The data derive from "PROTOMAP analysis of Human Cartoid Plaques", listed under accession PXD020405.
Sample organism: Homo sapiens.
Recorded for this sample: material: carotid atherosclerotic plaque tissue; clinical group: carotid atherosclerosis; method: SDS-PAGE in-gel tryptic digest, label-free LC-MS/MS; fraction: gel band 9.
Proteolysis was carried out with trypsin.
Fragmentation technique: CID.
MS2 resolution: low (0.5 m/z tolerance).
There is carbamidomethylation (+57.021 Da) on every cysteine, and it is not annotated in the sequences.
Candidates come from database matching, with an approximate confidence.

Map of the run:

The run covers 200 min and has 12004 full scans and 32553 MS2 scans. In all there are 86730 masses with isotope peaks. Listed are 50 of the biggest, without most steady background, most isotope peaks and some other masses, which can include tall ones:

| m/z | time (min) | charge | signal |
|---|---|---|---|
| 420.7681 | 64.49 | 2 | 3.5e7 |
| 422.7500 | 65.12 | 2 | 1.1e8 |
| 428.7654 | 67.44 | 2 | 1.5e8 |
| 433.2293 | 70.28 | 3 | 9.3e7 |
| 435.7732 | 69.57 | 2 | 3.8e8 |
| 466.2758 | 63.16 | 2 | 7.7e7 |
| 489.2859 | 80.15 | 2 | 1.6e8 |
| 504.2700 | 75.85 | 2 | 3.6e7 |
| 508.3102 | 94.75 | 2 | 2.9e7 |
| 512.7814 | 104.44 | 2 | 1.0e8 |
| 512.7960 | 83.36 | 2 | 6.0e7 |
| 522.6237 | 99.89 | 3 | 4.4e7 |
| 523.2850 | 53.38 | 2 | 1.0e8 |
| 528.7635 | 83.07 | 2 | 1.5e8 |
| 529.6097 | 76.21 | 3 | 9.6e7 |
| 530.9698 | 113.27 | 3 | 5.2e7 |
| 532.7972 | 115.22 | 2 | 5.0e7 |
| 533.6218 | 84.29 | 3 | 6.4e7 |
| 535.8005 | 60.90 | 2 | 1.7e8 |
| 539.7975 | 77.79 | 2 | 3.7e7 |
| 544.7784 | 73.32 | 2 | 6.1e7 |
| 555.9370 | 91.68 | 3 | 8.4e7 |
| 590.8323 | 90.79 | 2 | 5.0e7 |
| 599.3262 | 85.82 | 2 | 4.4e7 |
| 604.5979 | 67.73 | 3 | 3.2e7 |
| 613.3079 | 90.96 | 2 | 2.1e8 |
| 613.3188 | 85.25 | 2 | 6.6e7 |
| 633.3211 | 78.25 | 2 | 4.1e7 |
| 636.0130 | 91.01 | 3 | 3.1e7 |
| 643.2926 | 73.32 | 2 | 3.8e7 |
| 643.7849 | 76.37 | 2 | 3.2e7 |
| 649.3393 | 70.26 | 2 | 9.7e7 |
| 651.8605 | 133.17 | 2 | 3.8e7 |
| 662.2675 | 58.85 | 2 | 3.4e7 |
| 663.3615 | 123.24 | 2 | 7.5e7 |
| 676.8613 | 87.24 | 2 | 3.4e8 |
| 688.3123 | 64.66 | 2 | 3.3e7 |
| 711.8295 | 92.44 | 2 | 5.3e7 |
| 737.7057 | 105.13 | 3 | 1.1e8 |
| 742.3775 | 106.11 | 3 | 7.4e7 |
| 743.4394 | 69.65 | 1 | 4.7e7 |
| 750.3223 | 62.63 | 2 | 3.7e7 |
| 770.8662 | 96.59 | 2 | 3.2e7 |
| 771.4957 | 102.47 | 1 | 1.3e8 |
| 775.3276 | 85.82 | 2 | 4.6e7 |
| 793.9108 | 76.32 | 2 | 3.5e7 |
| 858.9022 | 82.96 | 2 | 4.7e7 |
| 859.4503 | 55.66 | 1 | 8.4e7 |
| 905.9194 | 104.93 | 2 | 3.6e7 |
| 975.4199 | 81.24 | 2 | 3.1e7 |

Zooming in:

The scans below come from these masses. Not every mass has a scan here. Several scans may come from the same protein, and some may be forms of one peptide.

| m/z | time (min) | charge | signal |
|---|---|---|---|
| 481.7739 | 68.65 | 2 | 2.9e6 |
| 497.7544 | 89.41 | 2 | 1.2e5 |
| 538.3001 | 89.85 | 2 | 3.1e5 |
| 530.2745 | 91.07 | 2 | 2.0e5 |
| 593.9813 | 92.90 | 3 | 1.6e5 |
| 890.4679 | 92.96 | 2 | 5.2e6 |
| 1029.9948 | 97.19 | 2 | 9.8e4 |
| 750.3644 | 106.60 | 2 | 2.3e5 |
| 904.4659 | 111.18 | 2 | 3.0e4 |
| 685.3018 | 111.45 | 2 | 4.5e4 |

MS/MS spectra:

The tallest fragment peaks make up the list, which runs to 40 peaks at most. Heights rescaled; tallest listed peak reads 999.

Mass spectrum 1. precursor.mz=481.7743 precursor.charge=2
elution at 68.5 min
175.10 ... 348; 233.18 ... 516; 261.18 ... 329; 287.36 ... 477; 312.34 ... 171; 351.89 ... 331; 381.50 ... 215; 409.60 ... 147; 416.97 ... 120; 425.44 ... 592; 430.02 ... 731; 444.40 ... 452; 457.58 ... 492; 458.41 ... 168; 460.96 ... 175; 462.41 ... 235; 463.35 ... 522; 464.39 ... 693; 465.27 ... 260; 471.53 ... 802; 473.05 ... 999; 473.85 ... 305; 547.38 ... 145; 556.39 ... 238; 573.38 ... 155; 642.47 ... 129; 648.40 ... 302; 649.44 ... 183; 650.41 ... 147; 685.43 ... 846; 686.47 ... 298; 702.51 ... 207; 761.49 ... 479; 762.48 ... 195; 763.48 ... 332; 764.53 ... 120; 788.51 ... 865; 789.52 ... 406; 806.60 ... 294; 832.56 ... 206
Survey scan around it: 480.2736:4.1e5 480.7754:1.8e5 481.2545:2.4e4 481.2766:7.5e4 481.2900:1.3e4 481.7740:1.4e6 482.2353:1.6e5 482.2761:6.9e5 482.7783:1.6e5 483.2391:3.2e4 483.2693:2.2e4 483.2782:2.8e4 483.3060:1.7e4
Sequence: FLEELRR (strong, 90%)
From: Anoctamin-9 (ANO9, A1A5B4) (or a close relative)
Peak assignments:
175.10 ... 348 = y1; 233.18 ... 516 = a2; 261.18 ... 329 = b2; 287.36 ... 477 = y4 2+; 312.34 ... 171 = n/a; 351.89 ... 331 = y5 2+; 381.50 ... 215 = n/a; 409.60 ... 147 = n/a; 416.97 ... 120 = n/a; 425.44 ... 592 = n/a; 430.02 ... 731 = n/a; 444.40 ... 452 = y3; 457.58 ... 492 = n/a; 458.41 ... 168 = n/a; 460.96 ... 175 = n/a; 462.41 ... 235 = n/a; 463.35 ... 522 = n/a; 464.39 ... 693 = n/a; 465.27 ... 260 = n/a; 471.53 ... 802 = n/a; 473.05 ... 999 = prec-H2O 2+; 473.85 ... 305 = n/a; 547.38 ... 145 = n/a; 556.39 ... 238 = y4-NH3; 573.38 ... 155 = y4; 642.47 ... 129 = n/a; 648.40 ... 302 = n/a; 649.44 ... 183 = n/a; 650.41 ... 147 = n/a; 685.43 ... 846 = n/a; 686.47 ... 298 = n/a; 702.51 ... 207 = y5; 761.49 ... 479 = n/a; 762.48 ... 195 = n/a; 763.48 ... 332 = n/a; 764.53 ... 120 = n/a; 788.51 ... 865 = b6; 789.52 ... 406 = b6 iso1; 806.60 ... 294 = n/a; 832.56 ... 206 = n/a

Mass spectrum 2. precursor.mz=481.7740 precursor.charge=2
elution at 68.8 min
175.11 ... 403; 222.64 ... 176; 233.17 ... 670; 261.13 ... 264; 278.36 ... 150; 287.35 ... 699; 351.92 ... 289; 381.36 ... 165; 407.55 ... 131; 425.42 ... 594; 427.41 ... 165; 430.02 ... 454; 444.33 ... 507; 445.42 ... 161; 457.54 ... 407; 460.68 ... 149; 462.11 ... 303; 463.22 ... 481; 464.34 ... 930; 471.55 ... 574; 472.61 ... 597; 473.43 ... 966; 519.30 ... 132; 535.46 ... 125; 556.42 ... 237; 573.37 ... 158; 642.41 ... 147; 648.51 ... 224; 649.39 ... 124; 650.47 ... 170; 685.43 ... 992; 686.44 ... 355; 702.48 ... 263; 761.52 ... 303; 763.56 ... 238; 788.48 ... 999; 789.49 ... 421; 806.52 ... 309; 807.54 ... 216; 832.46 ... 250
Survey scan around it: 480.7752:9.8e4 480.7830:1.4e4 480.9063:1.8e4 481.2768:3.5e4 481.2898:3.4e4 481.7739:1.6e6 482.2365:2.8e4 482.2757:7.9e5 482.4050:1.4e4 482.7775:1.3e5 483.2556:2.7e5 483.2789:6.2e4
The same precursor as scan 1 and at about the same time. Shared peaks include that scan's b2, b6, y1, y3, y4, y4 2+, y5 and y5 2+.
Sequence: FLEELRR (strong, 90%)
From: Anoctamin-9 (ANO9, A1A5B4) (or a close relative)
Peak assignments:
175.11 ... 403 = y1; 222.64 ... 176 = n/a; 233.17 ... 670 = a2; 261.13 ... 264 = b2; 278.36 ... 150 = y4-H2O 2+; 287.35 ... 699 = y4 2+; 351.92 ... 289 = y5 2+; 381.36 ... 165 = n/a; 407.55 ... 131 = n/a; 425.42 ... 594 = n/a; 427.41 ... 165 = n/a; 430.02 ... 454 = n/a; 444.33 ... 507 = y3; 445.42 ... 161 = y3 iso1; 457.54 ... 407 = n/a; 460.68 ... 149 = n/a; 462.11 ... 303 = n/a; 463.22 ... 481 = n/a; 464.34 ... 930 = n/a; 471.55 ... 574 = n/a; 472.61 ... 597 = prec-H2O 2+; 473.43 ... 966 = n/a; 519.30 ... 132 = b4; 535.46 ... 125 = n/a; 556.42 ... 237 = y4-NH3; 573.37 ... 158 = y4; 642.41 ... 147 = n/a; 648.51 ... 224 = n/a; 649.39 ... 124 = n/a; 650.47 ... 170 = n/a; 685.43 ... 992 = n/a; 686.44 ... 355 = n/a; 702.48 ... 263 = y5; 761.52 ... 303 = n/a; 763.56 ... 238 = n/a; 788.48 ... 999 = b6; 789.49 ... 421 = b6 iso1; 806.52 ... 309 = n/a; 807.54 ... 216 = n/a; 832.46 ... 250 = n/a

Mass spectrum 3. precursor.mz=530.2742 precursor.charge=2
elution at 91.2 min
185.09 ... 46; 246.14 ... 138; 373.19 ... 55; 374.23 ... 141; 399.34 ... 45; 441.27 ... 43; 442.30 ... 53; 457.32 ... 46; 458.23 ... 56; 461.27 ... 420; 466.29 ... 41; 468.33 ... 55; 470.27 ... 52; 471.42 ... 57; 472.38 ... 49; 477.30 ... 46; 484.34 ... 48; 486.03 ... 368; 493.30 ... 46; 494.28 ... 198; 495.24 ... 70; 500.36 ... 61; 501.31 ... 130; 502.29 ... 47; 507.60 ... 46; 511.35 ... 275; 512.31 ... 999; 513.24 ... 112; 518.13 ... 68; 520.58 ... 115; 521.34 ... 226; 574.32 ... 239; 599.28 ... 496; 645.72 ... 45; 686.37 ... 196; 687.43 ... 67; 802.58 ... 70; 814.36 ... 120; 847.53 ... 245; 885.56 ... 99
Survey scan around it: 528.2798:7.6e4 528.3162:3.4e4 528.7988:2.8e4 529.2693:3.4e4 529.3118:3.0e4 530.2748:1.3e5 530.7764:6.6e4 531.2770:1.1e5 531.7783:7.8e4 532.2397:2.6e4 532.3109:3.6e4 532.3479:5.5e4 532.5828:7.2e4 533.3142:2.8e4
Sequence: [+27.9949]-SAADLISQAR (strong, 85%) or none of these (very weak, 15%)
From: Dihydropyrimidinase-related protein 3 (DPYSL3, Q14195)
Peak assignments:
185.09 ... 46 = n/a; 246.14 ... 138 = y2; 373.19 ... 55 = b4; 374.23 ... 141 = y3; 399.34 ... 45 = n/a; 441.27 ... 43 = n/a; 442.30 ... 53 = n/a; 457.32 ... 46 = n/a; 458.23 ... 56 = a5; 461.27 ... 420 = y4; 466.29 ... 41 = n/a; 468.33 ... 55 = b5-H2O; 470.27 ... 52 = n/a; 471.42 ... 57 = n/a; 472.38 ... 49 = n/a; 477.30 ... 46 = n/a; 484.34 ... 48 = n/a; 486.03 ... 368 = n/a; 493.30 ... 46 = n/a; 494.28 ... 198 = n/a; 495.24 ... 70 = n/a; 500.36 ... 61 = n/a; 501.31 ... 130 = n/a; 502.29 ... 47 = n/a; 507.60 ... 46 = n/a; 511.35 ... 275 = n/a; 512.31 ... 999 = n/a; 513.24 ... 112 = n/a; 518.13 ... 68 = n/a; 520.58 ... 115 = n/a; 521.34 ... 226 = prec-H2O 2+; 574.32 ... 239 = y5; 599.28 ... 496 = b6; 645.72 ... 45 = n/a; 686.37 ... 196 = b7; 687.43 ... 67 = n/a; 802.58 ... 70 = y7; 814.36 ... 120 = b8; 847.53 ... 245 = n/a; 885.56 ... 99 = b9

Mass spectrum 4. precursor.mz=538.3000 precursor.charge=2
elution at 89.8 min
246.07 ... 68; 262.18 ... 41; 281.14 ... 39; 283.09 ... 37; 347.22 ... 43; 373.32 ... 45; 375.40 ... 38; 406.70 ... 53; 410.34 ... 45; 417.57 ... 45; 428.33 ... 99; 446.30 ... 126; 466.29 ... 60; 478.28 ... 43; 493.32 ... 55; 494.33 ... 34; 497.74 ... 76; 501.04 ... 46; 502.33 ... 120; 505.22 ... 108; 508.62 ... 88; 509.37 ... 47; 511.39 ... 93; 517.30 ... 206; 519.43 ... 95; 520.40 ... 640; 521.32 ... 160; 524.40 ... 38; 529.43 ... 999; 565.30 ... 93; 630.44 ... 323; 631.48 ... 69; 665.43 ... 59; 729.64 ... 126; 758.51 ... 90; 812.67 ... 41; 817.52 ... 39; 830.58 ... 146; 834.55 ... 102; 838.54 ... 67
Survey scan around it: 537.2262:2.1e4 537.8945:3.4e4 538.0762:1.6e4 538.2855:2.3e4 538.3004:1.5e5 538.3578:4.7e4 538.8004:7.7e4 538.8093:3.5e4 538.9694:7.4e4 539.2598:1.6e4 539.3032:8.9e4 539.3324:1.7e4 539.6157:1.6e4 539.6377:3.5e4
Sequence: MNTVIAALSR (very strong, 99%)
From: Corticosteroid-binding globulin (SERPINA6, P08185)
Peak assignments:
246.07 ... 68 = b2; 262.18 ... 41 = y2; 281.14 ... 39 = n/a; 283.09 ... 37 = n/a; 347.22 ... 43 = b3; 373.32 ... 45 = n/a; 375.40 ... 38 = y3; 406.70 ... 53 = n/a; 410.34 ... 45 = n/a; 417.57 ... 45 = n/a; 428.33 ... 99 = y4-H2O or b4-H2O; 446.30 ... 126 = b4 or y4; 466.29 ... 60 = n/a; 478.28 ... 43 = n/a; 493.32 ... 55 = n/a; 494.33 ... 34 = n/a; 497.74 ... 76 = n/a; 501.04 ... 46 = n/a; 502.33 ... 120 = n/a; 505.22 ... 108 = n/a; 508.62 ... 88 = n/a; 509.37 ... 47 = n/a; 511.39 ... 93 = n/a; 517.30 ... 206 = y5; 519.43 ... 95 = n/a; 520.40 ... 640 = n/a; 521.32 ... 160 = n/a; 524.40 ... 38 = n/a; 529.43 ... 999 = prec-H2O 2+; 565.30 ... 93 = n/a; 630.44 ... 323 = y6; 631.48 ... 69 = y6 iso1; 665.43 ... 59 = n/a; 729.64 ... 126 = y7; 758.51 ... 90 = n/a; 812.67 ... 41 = n/a; 817.52 ... 39 = n/a; 830.58 ... 146 = y8; 834.55 ... 102 = n/a; 838.54 ... 67 = n/a

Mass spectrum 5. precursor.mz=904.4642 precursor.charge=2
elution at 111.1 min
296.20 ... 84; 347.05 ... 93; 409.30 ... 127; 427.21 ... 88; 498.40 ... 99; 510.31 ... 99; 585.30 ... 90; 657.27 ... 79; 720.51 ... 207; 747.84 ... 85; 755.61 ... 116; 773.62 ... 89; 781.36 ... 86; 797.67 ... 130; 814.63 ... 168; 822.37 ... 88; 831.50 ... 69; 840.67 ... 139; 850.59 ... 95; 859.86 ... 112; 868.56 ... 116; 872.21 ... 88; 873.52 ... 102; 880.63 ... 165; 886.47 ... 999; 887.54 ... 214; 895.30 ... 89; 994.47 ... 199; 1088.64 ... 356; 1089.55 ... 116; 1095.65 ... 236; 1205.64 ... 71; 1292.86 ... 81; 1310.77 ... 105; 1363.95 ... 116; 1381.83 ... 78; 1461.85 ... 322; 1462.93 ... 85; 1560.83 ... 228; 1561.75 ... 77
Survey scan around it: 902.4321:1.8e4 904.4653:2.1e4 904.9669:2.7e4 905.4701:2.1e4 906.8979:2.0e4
Sequence: [+27.9949]-AITIASQTNCPLYVTK (moderate, 80%) or AIT[+27.9949]IASQTNCPLYVTK (very weak, 5%)
From: Dihydropyrimidinase-related protein 3 (DPYSL3, Q14195)
Peak assignments under the best match:
296.20 ... 84 = b3-H2O; 347.05 ... 93 = n/a; 409.30 ... 127 = b4-H2O; 427.21 ... 88 = b4; 498.40 ... 99 = b5; 510.31 ... 99 = y4; 585.30 ... 90 = b6; 657.27 ... 79 = n/a; 720.51 ... 207 = y6; 747.84 ... 85 = y13 2+; 755.61 ... 116 = n/a; 773.62 ... 89 = n/a; 781.36 ... 86 = n/a; 797.67 ... 130 = n/a; 814.63 ... 168 = b8; 822.37 ... 88 = n/a; 831.50 ... 69 = n/a; 840.67 ... 139 = n/a; 850.59 ... 95 = n/a; 859.86 ... 112 = n/a; 868.56 ... 116 = n/a; 872.21 ... 88 = n/a; 873.52 ... 102 = n/a; 880.63 ... 165 = y7; 886.47 ... 999 = n/a; 887.54 ... 214 = n/a; 895.30 ... 89 = n/a; 994.47 ... 199 = y8; 1088.64 ... 356 = b10; 1089.55 ... 116 = b10 iso1; 1095.65 ... 236 = y9; 1205.64 ... 71 = y10-H2O; 1292.86 ... 81 = y11-H2O; 1310.77 ... 105 = y11; 1363.95 ... 116 = n/a; 1381.83 ... 78 = y12; 1461.85 ... 322 = b13; 1462.93 ... 85 = b13 iso1; 1560.83 ... 228 = b14; 1561.75 ... 77 = b14 iso1

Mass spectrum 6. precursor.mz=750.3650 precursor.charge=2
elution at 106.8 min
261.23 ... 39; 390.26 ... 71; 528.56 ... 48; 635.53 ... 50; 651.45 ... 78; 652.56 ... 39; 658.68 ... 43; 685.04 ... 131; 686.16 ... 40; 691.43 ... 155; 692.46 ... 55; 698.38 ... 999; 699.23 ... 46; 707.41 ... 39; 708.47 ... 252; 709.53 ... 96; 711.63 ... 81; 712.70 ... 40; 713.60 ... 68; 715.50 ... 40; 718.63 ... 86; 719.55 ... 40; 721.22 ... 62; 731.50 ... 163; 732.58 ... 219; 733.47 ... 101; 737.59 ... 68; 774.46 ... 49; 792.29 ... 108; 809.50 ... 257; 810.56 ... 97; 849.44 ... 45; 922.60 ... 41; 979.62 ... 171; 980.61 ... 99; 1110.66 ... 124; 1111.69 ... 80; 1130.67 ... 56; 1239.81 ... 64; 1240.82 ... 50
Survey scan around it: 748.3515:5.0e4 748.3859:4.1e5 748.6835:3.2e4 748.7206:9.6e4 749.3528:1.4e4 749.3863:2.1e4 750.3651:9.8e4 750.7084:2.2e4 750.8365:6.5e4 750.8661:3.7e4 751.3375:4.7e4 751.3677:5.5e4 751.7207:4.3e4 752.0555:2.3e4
Sequence: M[+15.9949]LEMGITGPEGHVL (very strong, 99%)
From: Dihydropyrimidinase-related protein 3 (DPYSL3, Q14195)
Peak assignments:
261.23 ... 39 = b2; 390.26 ... 71 = b3; 528.56 ... 48 = n/a; 635.53 ... 50 = n/a; 651.45 ... 78 = y6; 652.56 ... 39 = y6 iso1; 658.68 ... 43 = n/a; 685.04 ... 131 = b13 2+; 686.16 ... 40 = n/a; 691.43 ... 155 = b6; 692.46 ... 55 = b6 iso1; 698.38 ... 999 = n/a; 699.23 ... 46 = n/a; 707.41 ... 39 = n/a; 708.47 ... 252 = y7; 709.53 ... 96 = y7 iso1; 711.63 ... 81 = n/a; 712.70 ... 40 = n/a; 713.60 ... 68 = n/a; 715.50 ... 40 = n/a; 718.63 ... 86 = n/a; 719.55 ... 40 = n/a; 721.22 ... 62 = n/a; 731.50 ... 163 = n/a; 732.58 ... 219 = n/a; 733.47 ... 101 = n/a; 737.59 ... 68 = n/a; 774.46 ... 49 = b7-H2O; 792.29 ... 108 = n/a; 809.50 ... 257 = y8; 810.56 ... 97 = y8 iso1; 849.44 ... 45 = b8; 922.60 ... 41 = y9; 979.62 ... 171 = y10; 980.61 ... 99 = y10 iso1; 1110.66 ... 124 = y11; 1111.69 ... 80 = y11 iso1; 1130.67 ... 56 = n/a; 1239.81 ... 64 = y12; 1240.82 ... 50 = y12 iso1

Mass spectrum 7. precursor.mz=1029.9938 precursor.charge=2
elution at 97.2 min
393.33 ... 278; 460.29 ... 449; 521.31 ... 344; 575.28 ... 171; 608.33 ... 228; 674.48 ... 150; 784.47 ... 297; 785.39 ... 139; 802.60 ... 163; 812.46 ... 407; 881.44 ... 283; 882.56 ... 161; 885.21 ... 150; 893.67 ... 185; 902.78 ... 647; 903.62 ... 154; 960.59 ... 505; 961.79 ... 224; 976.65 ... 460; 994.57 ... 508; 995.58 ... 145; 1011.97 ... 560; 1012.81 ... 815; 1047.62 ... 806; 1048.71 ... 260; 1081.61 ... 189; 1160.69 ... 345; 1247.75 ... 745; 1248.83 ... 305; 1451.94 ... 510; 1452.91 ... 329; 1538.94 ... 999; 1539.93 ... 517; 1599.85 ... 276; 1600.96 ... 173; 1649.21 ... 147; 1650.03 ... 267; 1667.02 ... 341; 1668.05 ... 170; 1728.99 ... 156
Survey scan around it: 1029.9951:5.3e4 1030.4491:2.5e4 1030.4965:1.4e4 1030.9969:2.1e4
Sequence: [+27.9949]-NLHQSGFSLSGTQVDEGVR (strong, 85%) or none of these (very weak, 15%)
From: Dihydropyrimidinase-related protein 3 (DPYSL3, Q14195)
Peak assignments:
393.33 ... 278 = b3; 460.29 ... 449 = y4; 521.31 ... 344 = b4; 575.28 ... 171 = y5; 608.33 ... 228 = b5; 674.48 ... 150 = y6; 784.47 ... 297 = a7 or y7-H2O; 785.39 ... 139 = n/a; 802.60 ... 163 = y7; 812.46 ... 407 = b7; 881.44 ... 283 = b8-H2O; 882.56 ... 161 = n/a; 885.21 ... 150 = n/a; 893.67 ... 185 = b17 2+ or y17-H2O 2+; 902.78 ... 647 = y17 2+; 903.62 ... 154 = n/a; 960.59 ... 505 = y9; 961.79 ... 224 = y9 iso1; 976.65 ... 460 = n/a; 994.57 ... 508 = b9-H2O; 995.58 ... 145 = n/a; 1011.97 ... 560 = n/a; 1012.81 ... 815 = n/a; 1047.62 ... 806 = y10; 1048.71 ... 260 = y10 iso1; 1081.61 ... 189 = b10-H2O; 1160.69 ... 345 = y11; 1247.75 ... 745 = y12; 1248.83 ... 305 = y12 iso1; 1451.94 ... 510 = y14; 1452.91 ... 329 = y14 iso1; 1538.94 ... 999 = y15; 1539.93 ... 517 = y15 iso1; 1599.85 ... 276 = b15; 1600.96 ... 173 = b15 iso1; 1649.21 ... 147 = n/a; 1650.03 ... 267 = n/a; 1667.02 ... 341 = y16; 1668.05 ... 170 = y16 iso1; 1728.99 ... 156 = b16

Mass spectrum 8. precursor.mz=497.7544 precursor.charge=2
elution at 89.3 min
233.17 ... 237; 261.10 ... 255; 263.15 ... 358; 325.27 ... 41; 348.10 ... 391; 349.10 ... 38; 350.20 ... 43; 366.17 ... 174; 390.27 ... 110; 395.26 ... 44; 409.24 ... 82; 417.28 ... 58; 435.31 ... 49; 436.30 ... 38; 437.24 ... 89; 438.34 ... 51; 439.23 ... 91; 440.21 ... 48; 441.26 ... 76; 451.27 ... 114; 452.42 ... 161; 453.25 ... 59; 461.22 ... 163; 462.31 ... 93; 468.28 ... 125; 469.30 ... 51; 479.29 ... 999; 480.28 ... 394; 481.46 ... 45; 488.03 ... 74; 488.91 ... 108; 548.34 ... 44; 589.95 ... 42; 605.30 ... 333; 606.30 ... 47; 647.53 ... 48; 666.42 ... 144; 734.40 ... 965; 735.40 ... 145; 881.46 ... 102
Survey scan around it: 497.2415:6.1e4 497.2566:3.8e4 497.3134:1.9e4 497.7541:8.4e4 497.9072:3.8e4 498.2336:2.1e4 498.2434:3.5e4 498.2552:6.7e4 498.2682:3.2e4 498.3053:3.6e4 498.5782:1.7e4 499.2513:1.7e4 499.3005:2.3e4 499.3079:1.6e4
Sequence: IFEGMELR (very strong, 99%)
From: Dihydropyrimidinase-related protein 3 (DPYSL3, Q14195)
Peak assignments:
233.17 ... 237 = a2; 261.10 ... 255 = b2; 263.15 ... 358 = n/a; 325.27 ... 41 = n/a; 348.10 ... 391 = n/a; 349.10 ... 38 = n/a; 350.20 ... 43 = n/a; 366.17 ... 174 = n/a; 390.27 ... 110 = b3; 395.26 ... 44 = n/a; 409.24 ... 82 = n/a; 417.28 ... 58 = y3; 435.31 ... 49 = n/a; 436.30 ... 38 = n/a; 437.24 ... 89 = n/a; 438.34 ... 51 = n/a; 439.23 ... 91 = n/a; 440.21 ... 48 = n/a; 441.26 ... 76 = y7 2+; 451.27 ... 114 = n/a; 452.42 ... 161 = n/a; 453.25 ... 59 = n/a; 461.22 ... 163 = n/a; 462.31 ... 93 = n/a; 468.28 ... 125 = n/a; 469.30 ... 51 = n/a; 479.29 ... 999 = n/a; 480.28 ... 394 = n/a; 481.46 ... 45 = n/a; 488.03 ... 74 = n/a; 488.91 ... 108 = prec-H2O 2+; 548.34 ... 44 = y4; 589.95 ... 42 = n/a; 605.30 ... 333 = y5; 606.30 ... 47 = y5 iso1; 647.53 ... 48 = n/a; 666.42 ... 144 = n/a; 734.40 ... 965 = y6; 735.40 ... 145 = y6 iso1; 881.46 ... 102 = y7

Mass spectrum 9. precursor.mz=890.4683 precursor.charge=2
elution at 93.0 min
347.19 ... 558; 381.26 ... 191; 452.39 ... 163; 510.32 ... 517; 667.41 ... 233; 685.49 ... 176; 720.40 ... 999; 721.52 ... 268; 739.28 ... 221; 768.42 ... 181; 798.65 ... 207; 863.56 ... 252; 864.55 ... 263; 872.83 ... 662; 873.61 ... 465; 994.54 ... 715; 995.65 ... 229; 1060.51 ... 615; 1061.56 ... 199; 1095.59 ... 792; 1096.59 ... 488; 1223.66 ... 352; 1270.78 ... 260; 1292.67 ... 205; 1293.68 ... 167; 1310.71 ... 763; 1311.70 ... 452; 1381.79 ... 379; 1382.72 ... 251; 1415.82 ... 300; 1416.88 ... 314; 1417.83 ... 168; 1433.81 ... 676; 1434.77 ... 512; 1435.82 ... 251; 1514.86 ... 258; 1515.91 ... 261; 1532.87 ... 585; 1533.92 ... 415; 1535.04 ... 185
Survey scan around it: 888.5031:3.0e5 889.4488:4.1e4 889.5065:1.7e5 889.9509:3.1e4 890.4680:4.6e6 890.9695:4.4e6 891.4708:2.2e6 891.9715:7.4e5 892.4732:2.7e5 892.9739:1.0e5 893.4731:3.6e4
Sequence: AITIASQTNCPLYVTK (very strong, 99%)
From: Dihydropyrimidinase-related protein 3 (DPYSL3, Q14195)
Peak assignments:
347.19 ... 558 = y3; 381.26 ... 191 = b4-H2O; 452.39 ... 163 = b5-H2O; 510.32 ... 517 = y4; 667.41 ... 233 = b7-H2O; 685.49 ... 176 = b7; 720.40 ... 999 = y6; 721.52 ... 268 = y6 iso1; 739.28 ... 221 = n/a; 768.42 ... 181 = b8-H2O; 798.65 ... 207 = y14 2+; 863.56 ... 252 = y7-NH3; 864.55 ... 263 = n/a; 872.83 ... 662 = n/a; 873.61 ... 465 = n/a; 994.54 ... 715 = y8; 995.65 ... 229 = y8 iso1; 1060.51 ... 615 = b10; 1061.56 ... 199 = b10 iso1; 1095.59 ... 792 = y9; 1096.59 ... 488 = y9 iso1; 1223.66 ... 352 = y10; 1270.78 ... 260 = b12; 1292.67 ... 205 = y11-H2O; 1293.68 ... 167 = n/a; 1310.71 ... 763 = y11; 1311.70 ... 452 = y11 iso1; 1381.79 ... 379 = y12; 1382.72 ... 251 = y12 iso1; 1415.82 ... 300 = b13-H2O; 1416.88 ... 314 = b13-H2O iso1; 1417.83 ... 168 = n/a; 1433.81 ... 676 = b13; 1434.77 ... 512 = b13 iso1; 1435.82 ... 251 = n/a; 1514.86 ... 258 = b14-H2O; 1515.91 ... 261 = b14-NH3; 1532.87 ... 585 = b14; 1533.92 ... 415 = b14 iso1; 1535.04 ... 185 = n/a

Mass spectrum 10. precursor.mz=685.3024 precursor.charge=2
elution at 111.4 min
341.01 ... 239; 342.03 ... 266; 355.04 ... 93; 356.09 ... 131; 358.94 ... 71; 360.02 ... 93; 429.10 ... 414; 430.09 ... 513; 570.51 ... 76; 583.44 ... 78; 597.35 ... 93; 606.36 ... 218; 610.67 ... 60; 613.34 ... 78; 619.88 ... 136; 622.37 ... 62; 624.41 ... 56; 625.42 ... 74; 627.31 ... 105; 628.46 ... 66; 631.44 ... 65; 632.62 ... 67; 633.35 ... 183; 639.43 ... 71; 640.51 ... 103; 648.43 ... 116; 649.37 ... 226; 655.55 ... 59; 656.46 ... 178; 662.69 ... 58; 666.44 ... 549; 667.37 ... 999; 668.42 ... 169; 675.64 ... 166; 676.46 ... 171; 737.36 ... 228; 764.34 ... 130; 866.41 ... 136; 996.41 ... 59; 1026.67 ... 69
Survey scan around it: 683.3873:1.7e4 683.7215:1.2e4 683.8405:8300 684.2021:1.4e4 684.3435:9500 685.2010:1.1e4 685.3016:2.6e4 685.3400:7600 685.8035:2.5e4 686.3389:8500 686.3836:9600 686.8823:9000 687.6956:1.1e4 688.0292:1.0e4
Sequence: SDTSLEMTMGNAL (moderate, 80%) or none of these (very weak, 20%)
From: Corticosteroid-binding globulin (SERPINA6, P08185), if the peptide is right
Peak assignments:
341.01 ... 239 = n/a; 342.03 ... 266 = n/a; 355.04 ... 93 = n/a; 356.09 ... 131 = n/a; 358.94 ... 71 = n/a; 360.02 ... 93 = n/a; 429.10 ... 414 = n/a; 430.09 ... 513 = n/a; 570.51 ... 76 = n/a; 583.44 ... 78 = n/a; 597.35 ... 93 = n/a; 606.36 ... 218 = y6; 610.67 ... 60 = n/a; 613.34 ... 78 = n/a; 619.88 ... 136 = n/a; 622.37 ... 62 = n/a; 624.41 ... 56 = n/a; 625.42 ... 74 = n/a; 627.31 ... 105 = n/a; 628.46 ... 66 = n/a; 631.44 ... 65 = n/a; 632.62 ... 67 = n/a; 633.35 ... 183 = b6; 639.43 ... 71 = n/a; 640.51 ... 103 = n/a; 648.43 ... 116 = n/a; 649.37 ... 226 = n/a; 655.55 ... 59 = n/a; 656.46 ... 178 = n/a; 662.69 ... 58 = n/a; 666.44 ... 549 = n/a; 667.37 ... 999 = n/a; 668.42 ... 169 = n/a; 675.64 ... 166 = n/a; 676.46 ... 171 = prec-H2O 2+; 737.36 ... 228 = y7; 764.34 ... 130 = b7; 866.41 ... 136 = y8; 996.41 ... 59 = b9; 1026.67 ... 69 = n/a

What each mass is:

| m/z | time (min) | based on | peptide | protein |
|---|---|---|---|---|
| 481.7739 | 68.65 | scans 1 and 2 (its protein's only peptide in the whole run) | FLEELRR | ANO9 (or a close relative) (rests on one peptide) |
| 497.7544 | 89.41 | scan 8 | IFEGMELR | DPYSL3 |
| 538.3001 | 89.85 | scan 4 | MNTVIAALSR | SERPINA6 |
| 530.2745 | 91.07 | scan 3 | [+27.9949]-SAADLISQAR | DPYSL3 |
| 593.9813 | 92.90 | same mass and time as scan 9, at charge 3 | AITIASQTNCPLYVTK | DPYSL3 |
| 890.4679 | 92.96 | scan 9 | AITIASQTNCPLYVTK | DPYSL3 |
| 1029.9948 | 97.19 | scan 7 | [+27.9949]-NLHQSGFSLSGTQVDEGVR | DPYSL3 |
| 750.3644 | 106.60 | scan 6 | M[+15.9949]LEMGITGPEGHVL | DPYSL3 |
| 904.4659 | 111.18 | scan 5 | [+27.9949]-AITIASQTNCPLYVTK (site uncertain) | DPYSL3 |
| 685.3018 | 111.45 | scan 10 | SDTSLEMTMGNAL (uncertain) | SERPINA6, if the peptide is right |

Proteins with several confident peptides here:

- Scans 3, 5, 6, 7, 8 and 9: 5 peptides of Dihydropyrimidinase-related protein 3 (DPYSL3, Q14195). These scans cover residues 212-225, 239-254, 259-268, 433-440 and 532-550 of its 570 residues.